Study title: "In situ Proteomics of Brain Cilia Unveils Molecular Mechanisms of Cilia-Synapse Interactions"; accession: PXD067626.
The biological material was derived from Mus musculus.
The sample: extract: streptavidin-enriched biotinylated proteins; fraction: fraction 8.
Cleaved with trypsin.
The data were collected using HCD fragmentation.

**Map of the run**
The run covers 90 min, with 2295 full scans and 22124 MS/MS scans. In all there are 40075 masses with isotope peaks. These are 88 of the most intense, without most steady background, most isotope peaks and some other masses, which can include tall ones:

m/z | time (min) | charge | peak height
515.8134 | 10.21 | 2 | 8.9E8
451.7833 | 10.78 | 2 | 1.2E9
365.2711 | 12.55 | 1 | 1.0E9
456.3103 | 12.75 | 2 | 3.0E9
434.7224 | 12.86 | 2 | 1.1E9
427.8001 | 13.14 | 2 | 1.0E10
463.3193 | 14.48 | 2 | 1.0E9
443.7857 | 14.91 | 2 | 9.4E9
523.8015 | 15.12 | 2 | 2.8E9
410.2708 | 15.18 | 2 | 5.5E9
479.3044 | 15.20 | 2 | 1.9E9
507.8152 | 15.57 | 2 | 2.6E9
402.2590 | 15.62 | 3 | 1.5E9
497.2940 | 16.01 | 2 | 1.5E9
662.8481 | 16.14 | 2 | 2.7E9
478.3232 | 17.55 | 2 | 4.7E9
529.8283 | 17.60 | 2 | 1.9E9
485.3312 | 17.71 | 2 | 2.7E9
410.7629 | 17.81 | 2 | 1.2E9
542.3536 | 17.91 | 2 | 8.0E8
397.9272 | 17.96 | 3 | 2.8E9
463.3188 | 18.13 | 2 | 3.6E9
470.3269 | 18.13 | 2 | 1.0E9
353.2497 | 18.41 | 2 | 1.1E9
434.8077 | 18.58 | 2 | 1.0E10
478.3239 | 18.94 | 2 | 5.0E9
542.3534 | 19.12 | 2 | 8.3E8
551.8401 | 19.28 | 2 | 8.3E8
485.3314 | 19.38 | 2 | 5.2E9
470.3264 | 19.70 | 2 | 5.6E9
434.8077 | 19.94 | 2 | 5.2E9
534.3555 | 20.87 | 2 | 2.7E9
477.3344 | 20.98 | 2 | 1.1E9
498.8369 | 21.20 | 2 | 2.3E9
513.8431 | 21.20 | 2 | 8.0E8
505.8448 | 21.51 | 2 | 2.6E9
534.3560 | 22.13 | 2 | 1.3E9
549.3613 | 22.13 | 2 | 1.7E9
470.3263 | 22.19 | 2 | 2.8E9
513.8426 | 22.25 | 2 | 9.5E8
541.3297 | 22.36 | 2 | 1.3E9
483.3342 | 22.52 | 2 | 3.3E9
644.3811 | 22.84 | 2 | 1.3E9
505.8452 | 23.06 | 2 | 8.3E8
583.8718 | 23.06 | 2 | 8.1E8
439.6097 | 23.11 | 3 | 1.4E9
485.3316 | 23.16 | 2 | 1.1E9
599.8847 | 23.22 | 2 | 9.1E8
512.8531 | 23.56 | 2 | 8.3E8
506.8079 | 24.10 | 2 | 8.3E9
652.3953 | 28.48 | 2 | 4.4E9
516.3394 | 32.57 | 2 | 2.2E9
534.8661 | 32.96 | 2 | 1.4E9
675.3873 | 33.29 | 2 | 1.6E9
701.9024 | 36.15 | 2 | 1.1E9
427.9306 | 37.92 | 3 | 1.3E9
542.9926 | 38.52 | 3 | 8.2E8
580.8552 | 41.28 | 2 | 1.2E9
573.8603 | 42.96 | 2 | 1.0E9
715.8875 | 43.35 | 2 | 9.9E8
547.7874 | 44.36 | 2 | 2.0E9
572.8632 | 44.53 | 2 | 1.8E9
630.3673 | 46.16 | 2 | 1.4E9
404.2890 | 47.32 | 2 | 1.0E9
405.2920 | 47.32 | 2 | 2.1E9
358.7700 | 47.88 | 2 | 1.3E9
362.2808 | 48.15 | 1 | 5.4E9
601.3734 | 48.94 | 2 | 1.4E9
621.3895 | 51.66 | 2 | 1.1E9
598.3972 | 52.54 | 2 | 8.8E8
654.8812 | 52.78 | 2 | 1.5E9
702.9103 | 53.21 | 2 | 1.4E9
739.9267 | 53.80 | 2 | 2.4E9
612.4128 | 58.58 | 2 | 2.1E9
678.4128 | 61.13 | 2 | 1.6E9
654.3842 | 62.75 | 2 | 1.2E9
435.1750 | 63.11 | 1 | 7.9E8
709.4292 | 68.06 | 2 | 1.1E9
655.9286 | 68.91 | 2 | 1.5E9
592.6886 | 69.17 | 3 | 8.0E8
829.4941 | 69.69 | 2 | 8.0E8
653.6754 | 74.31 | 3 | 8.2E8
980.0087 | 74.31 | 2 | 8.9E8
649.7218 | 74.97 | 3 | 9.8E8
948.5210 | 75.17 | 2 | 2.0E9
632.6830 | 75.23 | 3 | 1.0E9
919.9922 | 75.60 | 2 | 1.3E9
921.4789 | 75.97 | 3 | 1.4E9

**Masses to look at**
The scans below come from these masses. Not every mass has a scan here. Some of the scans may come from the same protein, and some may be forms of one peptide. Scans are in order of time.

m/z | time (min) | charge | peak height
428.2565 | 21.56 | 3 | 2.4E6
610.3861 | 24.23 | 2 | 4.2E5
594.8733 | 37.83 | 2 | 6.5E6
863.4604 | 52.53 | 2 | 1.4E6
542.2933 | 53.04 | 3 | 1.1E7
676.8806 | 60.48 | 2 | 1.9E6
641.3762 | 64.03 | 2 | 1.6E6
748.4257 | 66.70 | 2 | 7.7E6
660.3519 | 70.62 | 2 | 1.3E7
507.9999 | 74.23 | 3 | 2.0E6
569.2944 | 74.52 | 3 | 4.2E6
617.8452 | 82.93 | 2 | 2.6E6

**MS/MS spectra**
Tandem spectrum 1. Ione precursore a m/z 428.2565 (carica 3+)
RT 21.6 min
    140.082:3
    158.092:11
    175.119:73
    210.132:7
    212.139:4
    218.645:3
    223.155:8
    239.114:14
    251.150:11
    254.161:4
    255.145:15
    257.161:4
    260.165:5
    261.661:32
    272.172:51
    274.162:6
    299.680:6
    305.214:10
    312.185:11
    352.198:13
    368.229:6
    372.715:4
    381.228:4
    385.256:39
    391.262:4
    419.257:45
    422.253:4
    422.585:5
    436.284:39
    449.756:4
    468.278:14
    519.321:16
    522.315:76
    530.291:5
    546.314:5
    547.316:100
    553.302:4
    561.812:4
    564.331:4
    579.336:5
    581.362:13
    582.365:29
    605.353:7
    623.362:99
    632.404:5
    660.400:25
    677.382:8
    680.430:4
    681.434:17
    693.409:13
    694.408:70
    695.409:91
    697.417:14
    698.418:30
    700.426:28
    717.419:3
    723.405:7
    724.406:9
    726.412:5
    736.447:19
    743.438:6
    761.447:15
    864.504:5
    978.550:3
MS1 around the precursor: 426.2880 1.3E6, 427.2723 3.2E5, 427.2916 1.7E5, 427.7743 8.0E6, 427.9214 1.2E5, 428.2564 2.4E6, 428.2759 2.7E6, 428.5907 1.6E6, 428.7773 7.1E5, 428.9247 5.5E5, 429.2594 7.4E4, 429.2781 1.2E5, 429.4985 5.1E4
Labelled peaks: 175.119 [y1], 272.172 [y2], 385.256 [y3], 522.315 [y4], 261.661 [y4++], 623.362 [y5], 312.185 [y5++], 736.447 [y6], 864.504 [y7], 419.257 [b1], 547.316 [b2], 660.400 [b3], 761.447 [b4], 449.756 [b5++], 158.092 [y1-NH3], 254.161 [y2-H2O], 255.145 [y2-NH3], 368.229 [y3-NH3], 605.353 [y5-H2O], 530.291 [b2-NH3], 743.438 [b4-H2O], 546.314 [b7-NH3++], 391.262 [a1], 519.321 [a2], 632.404 [a3], 422.253 [p-H2O+++], 422.585 [p-NH3+++], 223.155 [internal HL-CO], 239.114 [internal TH], 251.150 [internal HL], 352.198 [internal LTH], 305.214 [intact tag]
Possible sequences:
#1 [TMTpro]-NQLTHLPR (secure)

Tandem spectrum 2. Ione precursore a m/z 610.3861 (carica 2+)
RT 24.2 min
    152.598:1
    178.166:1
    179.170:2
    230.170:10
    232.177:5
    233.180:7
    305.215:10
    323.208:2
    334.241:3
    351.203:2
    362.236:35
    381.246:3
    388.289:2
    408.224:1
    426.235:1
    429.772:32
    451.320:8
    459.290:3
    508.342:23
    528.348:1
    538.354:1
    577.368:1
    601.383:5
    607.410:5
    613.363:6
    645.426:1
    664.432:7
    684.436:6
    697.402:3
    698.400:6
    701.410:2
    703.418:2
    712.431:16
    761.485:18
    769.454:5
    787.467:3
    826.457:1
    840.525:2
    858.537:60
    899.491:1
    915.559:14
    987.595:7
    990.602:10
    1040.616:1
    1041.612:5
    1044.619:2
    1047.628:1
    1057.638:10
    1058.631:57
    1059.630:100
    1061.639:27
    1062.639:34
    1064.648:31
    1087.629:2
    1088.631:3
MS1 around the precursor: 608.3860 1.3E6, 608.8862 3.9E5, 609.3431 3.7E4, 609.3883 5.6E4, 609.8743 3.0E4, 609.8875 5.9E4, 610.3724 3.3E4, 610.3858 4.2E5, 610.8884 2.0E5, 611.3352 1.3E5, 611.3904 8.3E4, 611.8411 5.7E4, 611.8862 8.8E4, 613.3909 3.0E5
Labelled peaks: 451.320 [y1], 508.342 [y2], 607.410 [y3], 664.432 [y4], 761.485 [y5], 381.246 [y5++], 858.537 [y6], 429.772 [y6++], 362.236 [b1], 459.290 [b2], 613.363 [b4], 712.431 [b5], 769.454 [b6], 334.241 [a1], 528.348 [a3], 684.436 [a5], 601.383 [p-H2O++], 351.203 [internal PPGV], 408.224 [internal PPGVG], 305.215 [intact tag]
Possible sequences:
#1 [TMTpro]-GPPGVGK[TMTpro] (secure)

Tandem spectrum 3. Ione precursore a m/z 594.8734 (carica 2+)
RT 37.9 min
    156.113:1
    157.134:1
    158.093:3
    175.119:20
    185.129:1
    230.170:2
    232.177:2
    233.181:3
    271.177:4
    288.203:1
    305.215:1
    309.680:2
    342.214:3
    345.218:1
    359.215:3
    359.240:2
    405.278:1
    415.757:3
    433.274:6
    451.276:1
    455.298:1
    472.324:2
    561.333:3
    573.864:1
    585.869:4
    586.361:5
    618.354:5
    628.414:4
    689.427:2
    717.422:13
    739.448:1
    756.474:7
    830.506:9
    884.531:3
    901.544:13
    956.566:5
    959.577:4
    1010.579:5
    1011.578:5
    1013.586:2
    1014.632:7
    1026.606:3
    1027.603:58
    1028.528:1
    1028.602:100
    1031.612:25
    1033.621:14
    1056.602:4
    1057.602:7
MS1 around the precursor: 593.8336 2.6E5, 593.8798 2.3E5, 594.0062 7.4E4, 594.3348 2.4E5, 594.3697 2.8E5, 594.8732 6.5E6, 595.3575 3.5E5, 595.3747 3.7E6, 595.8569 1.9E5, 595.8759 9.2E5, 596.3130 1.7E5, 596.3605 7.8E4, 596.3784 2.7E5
Labelled peaks: 175.119 [y1], 288.203 [y2], 359.240 [y3], 472.324 [y4], 628.414 [y6], 756.474 [y7], 433.274 [b1], 561.333 [b2], 618.354 [b3], 717.422 [b4], 830.506 [b5], 901.544 [b6], 1014.632 [b7], 158.093 [y1-NH3], 271.177 [y2-NH3], 342.214 [y3-NH3], 455.298 [y4-NH3], 739.448 [y7-NH3], 405.278 [a1], 689.427 [a4], 585.869 [p-H2O++], 586.361 [p-NH3++], 305.215 [intact tag]
Possible sequences:
#1 [TMTpro]-QQGVLALR (secure)

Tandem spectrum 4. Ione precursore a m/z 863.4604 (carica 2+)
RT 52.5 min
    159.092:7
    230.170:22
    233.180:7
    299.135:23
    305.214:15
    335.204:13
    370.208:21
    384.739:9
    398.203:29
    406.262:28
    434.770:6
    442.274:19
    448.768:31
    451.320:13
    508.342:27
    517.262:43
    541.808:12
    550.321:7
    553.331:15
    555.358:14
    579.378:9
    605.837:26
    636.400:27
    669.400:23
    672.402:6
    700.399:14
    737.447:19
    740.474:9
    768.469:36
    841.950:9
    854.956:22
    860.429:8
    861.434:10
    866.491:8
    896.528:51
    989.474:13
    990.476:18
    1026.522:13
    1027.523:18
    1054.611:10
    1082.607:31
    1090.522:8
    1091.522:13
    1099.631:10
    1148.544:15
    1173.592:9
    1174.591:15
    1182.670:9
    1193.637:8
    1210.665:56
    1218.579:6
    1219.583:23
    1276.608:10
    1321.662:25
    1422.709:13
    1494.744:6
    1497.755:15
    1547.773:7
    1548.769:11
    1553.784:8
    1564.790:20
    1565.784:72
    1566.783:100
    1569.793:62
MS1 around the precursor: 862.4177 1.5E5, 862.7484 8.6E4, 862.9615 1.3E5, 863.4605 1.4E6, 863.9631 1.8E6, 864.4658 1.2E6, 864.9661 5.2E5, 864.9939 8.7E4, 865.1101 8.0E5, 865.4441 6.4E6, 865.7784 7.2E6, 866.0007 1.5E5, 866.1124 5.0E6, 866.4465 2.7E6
Labelled peaks: 451.320 [y1], 508.342 [y2], 579.378 [y3], 636.400 [y4], 737.447 [y5], 866.491 [y6], 1026.522 [y7], 1173.592 [y8], 406.262 [b1], 553.331 [b2], 700.399 [b3], 860.429 [b4], 989.474 [b5], 1090.522 [b6], 1218.579 [b8], 672.402 [a3], 305.214 [intact tag]
Possible sequences:
#1 [TMTpro]-TFFC[Carbamidomethyl]ETGAGK[TMTpro] (secure)

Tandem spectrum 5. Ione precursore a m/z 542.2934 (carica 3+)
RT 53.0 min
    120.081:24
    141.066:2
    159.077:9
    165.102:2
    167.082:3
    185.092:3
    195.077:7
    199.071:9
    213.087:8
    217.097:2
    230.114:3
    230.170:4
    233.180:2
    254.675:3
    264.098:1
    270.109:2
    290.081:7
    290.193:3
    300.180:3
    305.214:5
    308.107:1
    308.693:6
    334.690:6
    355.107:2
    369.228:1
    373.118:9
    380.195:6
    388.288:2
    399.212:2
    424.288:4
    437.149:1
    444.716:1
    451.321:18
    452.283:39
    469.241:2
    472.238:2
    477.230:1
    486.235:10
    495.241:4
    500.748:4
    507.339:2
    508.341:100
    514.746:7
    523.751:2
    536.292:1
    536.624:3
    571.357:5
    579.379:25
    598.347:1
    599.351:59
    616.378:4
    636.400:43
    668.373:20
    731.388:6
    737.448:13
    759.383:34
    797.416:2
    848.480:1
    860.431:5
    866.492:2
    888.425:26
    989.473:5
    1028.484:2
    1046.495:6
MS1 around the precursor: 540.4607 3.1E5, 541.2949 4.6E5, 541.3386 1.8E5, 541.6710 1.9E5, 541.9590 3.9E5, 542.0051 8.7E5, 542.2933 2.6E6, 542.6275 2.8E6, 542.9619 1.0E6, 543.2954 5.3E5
Relative to scan 4, the neutral mass is about 101.05 Da lighter. Recurring here: that scan's y1, y2, y3, y4, y5 and y6. Shifted by that mass: that scan's b2 to 452.283 (b1 here), b3 to 599.351 (b2 here), b4 to 759.383 (b3 here), b5 to 888.425 (b4 here), b6 to 989.473 (b5 here).
Labelled peaks: 451.321 [y1], 508.341 [y2], 254.675 [y2++], 579.379 [y3], 290.193 [y3++], 636.400 [y4], 737.448 [y5], 369.228 [y5++], 866.492 [y6], 452.283 [b1], 599.351 [b2], 759.383 [b3], 888.425 [b4], 989.473 [b5], 1046.495 [b6], 848.480 [y6-H2O], 1028.484 [b6-H2O], 424.288 [a1], 571.357 [a2], 731.388 [a3], 860.431 [a4], 536.292 [p-H2O+++], 141.066 [internal TG-H2O], 159.077 [internal TG], 230.114 [internal TGA], 290.081 [internal C[Carbamidomethyl]E], 308.107 [internal FC[Carbamidomethyl]], 437.149 [internal FC[Carbamidomethyl]E], 120.081 [immonium F], 305.214 [intact tag], 536.624 [p-H2O+++ M+1]
Possible sequences:
#1 [TMTpro]-FFC[Carbamidomethyl]ETGAGK[TMTpro] (secure)

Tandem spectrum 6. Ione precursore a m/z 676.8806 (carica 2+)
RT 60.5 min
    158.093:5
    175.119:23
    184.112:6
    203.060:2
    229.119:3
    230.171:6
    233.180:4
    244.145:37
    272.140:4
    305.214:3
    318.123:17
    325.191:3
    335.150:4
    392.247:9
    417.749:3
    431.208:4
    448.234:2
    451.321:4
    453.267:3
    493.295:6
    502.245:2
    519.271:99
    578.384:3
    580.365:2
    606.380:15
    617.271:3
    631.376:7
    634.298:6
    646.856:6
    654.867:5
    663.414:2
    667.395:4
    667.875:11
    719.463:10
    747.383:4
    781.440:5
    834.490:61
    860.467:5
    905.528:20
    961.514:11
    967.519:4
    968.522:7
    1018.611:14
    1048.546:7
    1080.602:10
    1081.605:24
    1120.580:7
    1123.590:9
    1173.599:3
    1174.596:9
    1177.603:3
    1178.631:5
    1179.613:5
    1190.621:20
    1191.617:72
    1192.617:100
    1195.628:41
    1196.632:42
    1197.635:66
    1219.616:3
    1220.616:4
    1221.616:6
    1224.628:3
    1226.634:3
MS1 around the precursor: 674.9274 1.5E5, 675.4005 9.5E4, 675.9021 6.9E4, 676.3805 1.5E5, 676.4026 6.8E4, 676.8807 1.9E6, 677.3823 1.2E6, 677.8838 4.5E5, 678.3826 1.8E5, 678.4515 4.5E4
Labelled peaks: 175.119 [y1], 335.150 [y2], 448.234 [y3], 519.271 [y4], 634.298 [y5], 747.383 [y6], 860.467 [y7], 961.514 [y8], 392.247 [b1], 493.295 [b2], 606.380 [b3], 719.463 [b4], 834.490 [b5], 905.528 [b6], 1018.611 [b7], 158.093 [y1-NH3], 318.123 [y2-NH3], 431.208 [y3-NH3], 502.245 [y4-NH3], 617.271 [y5-NH3], 578.384 [a3], 667.875 [p-H2O++], 305.214 [intact tag]
Possible sequences:
#1 [TMTpro]-STLIDALC[Carbamidomethyl]R (secure)

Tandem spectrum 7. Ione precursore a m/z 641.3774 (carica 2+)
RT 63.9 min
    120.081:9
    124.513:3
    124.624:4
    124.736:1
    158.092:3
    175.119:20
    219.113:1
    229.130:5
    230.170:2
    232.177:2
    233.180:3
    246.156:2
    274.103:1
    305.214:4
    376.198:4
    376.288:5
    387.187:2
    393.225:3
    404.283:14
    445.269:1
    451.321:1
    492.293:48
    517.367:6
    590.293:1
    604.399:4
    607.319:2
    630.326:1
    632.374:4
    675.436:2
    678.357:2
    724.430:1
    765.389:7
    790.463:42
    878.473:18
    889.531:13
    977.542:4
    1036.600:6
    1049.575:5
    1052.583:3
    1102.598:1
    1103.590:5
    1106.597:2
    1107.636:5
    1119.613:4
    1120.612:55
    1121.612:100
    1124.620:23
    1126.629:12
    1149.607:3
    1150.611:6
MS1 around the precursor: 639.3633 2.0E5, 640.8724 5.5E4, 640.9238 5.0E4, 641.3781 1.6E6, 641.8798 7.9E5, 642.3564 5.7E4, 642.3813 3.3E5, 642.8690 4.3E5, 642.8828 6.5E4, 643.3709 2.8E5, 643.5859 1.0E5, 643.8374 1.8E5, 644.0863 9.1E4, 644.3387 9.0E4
Labelled peaks: 175.119 [y1], 246.156 [y2], 393.225 [y3], 492.293 [y4], 607.319 [y5], 678.357 [y6], 765.389 [y7], 878.473 [y8], 404.283 [b1], 517.367 [b2], 604.399 [b3], 675.436 [b4], 790.463 [b5], 889.531 [b6], 1036.600 [b7], 1107.636 [b8], 158.092 [y1-NH3], 229.130 [y2-NH3], 376.198 [y3-NH3], 590.293 [y5-NH3], 376.288 [a1], 632.374 [p-H2O++], 219.113 [internal FA], 274.103 [internal SAD], 387.187 [internal LSAD], 120.081 [immonium F], 305.214 [intact tag]
Possible sequences:
#1 [TMTpro]-VLSADVFAR (secure)

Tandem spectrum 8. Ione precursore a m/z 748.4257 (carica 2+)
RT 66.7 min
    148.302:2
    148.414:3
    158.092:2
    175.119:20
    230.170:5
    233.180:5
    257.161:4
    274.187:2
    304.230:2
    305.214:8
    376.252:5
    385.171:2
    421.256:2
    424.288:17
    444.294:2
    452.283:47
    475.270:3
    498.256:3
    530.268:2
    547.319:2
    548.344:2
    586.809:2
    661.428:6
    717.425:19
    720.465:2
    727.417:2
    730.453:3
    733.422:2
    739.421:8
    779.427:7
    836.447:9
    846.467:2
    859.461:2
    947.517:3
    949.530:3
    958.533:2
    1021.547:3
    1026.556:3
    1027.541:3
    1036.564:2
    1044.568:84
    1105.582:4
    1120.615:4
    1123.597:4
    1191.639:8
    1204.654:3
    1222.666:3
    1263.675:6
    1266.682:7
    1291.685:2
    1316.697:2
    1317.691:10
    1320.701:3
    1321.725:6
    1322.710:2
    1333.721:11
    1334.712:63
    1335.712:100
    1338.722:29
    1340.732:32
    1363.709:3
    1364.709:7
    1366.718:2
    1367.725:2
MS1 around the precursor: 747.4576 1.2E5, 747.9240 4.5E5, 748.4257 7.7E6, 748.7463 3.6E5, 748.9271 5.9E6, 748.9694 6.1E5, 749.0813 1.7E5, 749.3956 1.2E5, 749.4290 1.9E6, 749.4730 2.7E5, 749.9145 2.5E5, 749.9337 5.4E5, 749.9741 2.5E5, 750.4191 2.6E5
Labelled peaks: 175.119 [y1], 274.187 [y2], 547.319 [y5], 717.425 [y7], 846.467 [y8], 947.517 [y9], 1044.568 [y10], 452.283 [b1], 779.427 [b4], 836.447 [b5], 949.530 [b6], 1036.564 [b7], 1123.597 [b8], 1222.666 [b9], 1321.725 [b10], 158.092 [y1-NH3], 257.161 [y2-NH3], 1026.556 [y10-H2O], 1027.541 [y10-NH3], 1105.582 [b8-H2O], 1204.654 [b9-H2O], 424.288 [a1], 739.421 [p-H2O++], 385.171 [internal PTEG], 498.256 [internal PTEGL], 305.214 [intact tag]
Possible sequences:
#1 [TMTpro]-FPTEGLSSVVR (secure)

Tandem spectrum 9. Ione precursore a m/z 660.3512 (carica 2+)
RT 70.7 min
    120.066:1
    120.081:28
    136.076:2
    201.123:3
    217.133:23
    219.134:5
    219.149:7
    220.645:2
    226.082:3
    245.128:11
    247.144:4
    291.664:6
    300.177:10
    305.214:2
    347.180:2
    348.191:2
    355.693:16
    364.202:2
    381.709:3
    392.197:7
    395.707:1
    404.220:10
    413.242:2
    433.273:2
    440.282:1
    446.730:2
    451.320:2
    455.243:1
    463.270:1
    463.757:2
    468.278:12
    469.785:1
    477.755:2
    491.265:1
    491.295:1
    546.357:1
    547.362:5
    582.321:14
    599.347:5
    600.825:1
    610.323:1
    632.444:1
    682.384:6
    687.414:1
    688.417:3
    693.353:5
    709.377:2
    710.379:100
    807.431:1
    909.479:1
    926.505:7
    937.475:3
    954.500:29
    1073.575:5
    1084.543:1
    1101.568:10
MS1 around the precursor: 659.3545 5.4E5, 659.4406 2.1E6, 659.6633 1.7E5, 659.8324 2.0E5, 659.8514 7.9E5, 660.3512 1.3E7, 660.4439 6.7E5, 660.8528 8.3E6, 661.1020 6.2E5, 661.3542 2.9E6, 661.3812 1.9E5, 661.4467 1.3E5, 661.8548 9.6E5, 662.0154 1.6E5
Labelled peaks: 120.066 [y1], 219.134 [y2], 610.323 [y5], 468.278 [b1], 582.321 [b2], 710.379 [b3], 807.431 [b4], 954.500 [b5], 1101.568 [b6], 201.123 [y2-H2O], 348.191 [y3-H2O], 693.353 [b3-NH3], 937.475 [b5-NH3], 1084.543 [b6-NH3], 440.282 [a1], 682.384 [a3], 926.505 [a5], 1073.575 [a6], 217.133 [internal PF-CO], 219.149 [internal FV-CO], 245.128 [internal PF], 247.144 [internal FV], 392.197 [internal PFF], 491.265 [internal PFFV], 120.081 [immonium F], 136.076 [immonium Y], 305.214 [intact tag]
Possible sequences:
#1 [TMTpro]-YNQPFFVT (secure)

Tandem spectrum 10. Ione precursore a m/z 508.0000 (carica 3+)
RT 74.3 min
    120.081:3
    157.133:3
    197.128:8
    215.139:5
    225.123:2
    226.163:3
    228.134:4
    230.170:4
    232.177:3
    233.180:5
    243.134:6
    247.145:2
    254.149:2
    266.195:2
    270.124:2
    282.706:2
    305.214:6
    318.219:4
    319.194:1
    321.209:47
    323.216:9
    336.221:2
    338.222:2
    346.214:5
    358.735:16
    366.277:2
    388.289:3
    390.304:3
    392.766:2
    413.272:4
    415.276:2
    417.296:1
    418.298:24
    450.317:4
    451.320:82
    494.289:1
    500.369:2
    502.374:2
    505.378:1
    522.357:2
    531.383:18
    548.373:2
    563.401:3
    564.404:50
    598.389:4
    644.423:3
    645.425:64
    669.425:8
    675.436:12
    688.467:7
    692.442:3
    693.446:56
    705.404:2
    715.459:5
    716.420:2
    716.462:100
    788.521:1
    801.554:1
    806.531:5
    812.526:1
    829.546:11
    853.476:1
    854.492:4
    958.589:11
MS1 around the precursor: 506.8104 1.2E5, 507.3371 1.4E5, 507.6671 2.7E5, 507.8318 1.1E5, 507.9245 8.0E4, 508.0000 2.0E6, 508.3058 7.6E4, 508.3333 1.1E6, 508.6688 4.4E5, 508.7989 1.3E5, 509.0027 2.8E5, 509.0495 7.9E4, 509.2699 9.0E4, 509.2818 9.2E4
Labelled peaks: 451.320 [y1], 226.163 [y1++], 564.404 [y2], 282.706 [y2++], 693.446 [y3], 806.531 [y4], 418.298 [b1], 531.383 [b2], 645.425 [b3], 716.462 [b4], 829.546 [b5], 958.589 [b6], 675.436 [y3-H2O], 338.222 [y3-H2O++], 788.521 [y4-H2O], 812.526 [b5-NH3], 390.304 [a1], 688.467 [a4], 801.554 [a5], 215.139 [internal IE-CO], 225.123 [internal IE-H2O], 228.134 [internal IN], 243.134 [internal IE], 305.214 [intact tag]
Possible sequences:
#1 [TMTpro]-LINAIELK[TMTpro] (secure)

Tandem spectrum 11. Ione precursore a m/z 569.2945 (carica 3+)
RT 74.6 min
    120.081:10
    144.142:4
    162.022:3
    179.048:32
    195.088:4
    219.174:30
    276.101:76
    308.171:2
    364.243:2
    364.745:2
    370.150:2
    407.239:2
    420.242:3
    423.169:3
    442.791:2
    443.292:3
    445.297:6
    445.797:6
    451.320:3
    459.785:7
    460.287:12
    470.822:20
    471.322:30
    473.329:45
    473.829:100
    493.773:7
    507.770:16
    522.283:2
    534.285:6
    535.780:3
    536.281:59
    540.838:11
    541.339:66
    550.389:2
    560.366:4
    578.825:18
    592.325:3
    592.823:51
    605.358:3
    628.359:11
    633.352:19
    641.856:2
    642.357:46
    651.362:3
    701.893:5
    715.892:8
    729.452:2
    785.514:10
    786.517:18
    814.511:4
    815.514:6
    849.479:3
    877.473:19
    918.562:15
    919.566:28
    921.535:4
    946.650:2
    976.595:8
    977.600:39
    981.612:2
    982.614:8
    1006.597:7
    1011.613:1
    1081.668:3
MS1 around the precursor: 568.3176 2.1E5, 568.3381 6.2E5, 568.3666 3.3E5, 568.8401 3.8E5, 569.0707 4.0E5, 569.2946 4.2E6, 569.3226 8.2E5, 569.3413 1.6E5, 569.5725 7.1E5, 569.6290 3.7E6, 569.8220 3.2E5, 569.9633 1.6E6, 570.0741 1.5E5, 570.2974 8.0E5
Labelled peaks: 179.048 [y1], 276.101 [y2], 423.169 [y3], 420.242 [b1], 534.285 [b2], 633.352 [b3], 877.473 [b5], 507.770 [b6++], 536.281 [b7++], 592.823 [b8++], 642.357 [b9++], 715.892 [b10++], 605.358 [a3], 849.479 [a5], 308.171 [internal HGL], 407.239 [internal HGLV], 651.362 [internal PFHGLV], 120.081 [immonium F]
Possible sequences:
#1 [TMTpro]-DNVPFHGLVFPC[Carbamidomethyl] (secure)

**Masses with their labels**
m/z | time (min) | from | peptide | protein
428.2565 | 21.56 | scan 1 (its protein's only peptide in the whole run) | [TMTpro]-NQLTHLPR | Lrsam1 (or a close relative) (rests on one peptide)
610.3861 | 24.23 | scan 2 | [TMTpro]-GPPGVGK[TMTpro] | Lonp1 (or a close relative)
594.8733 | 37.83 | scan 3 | [TMTpro]-QQGVLALR | Mars1
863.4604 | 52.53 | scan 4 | [TMTpro]-TFFC[Carbamidomethyl]ETGAGK[TMTpro] | Tuba4a
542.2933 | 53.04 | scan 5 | [TMTpro]-FFC[Carbamidomethyl]ETGAGK[TMTpro] | Tuba4a
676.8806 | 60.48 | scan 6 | [TMTpro]-STLIDALC[Carbamidomethyl]R | Tpp2
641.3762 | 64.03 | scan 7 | [TMTpro]-VLSADVFAR | Mars1
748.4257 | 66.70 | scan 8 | [TMTpro]-FPTEGLSSVVR | Vwa8
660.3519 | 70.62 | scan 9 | [TMTpro]-YNQPFFVT | Tpp2
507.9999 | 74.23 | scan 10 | [TMTpro]-LINAIELK[TMTpro] | Mars1
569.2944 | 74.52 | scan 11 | [TMTpro]-DNVPFHGLVFPC[Carbamidomethyl] | Mars1
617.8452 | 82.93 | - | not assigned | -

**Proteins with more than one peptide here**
- Scans 3, 7, 10 and 11: 4 peptides of Methionine--tRNA ligase, cytoplasmic (Mars1, Q68FL6). These scans cover residues 192-199, 290-298, 426-433 and 557-568 of its 902 residues.
- Scans 4 and 5: 2 peptides of Tubulin alpha-4A chain (Tuba4a, P68368). These scans cover residues 51-60 of its 448 residues.
- Scans 6 and 9: 2 peptides of Tripeptidyl-peptidase 2 (Tpp2, Q64514). These scans cover residues 945-952 and 1131-1139 of its 1262 residues.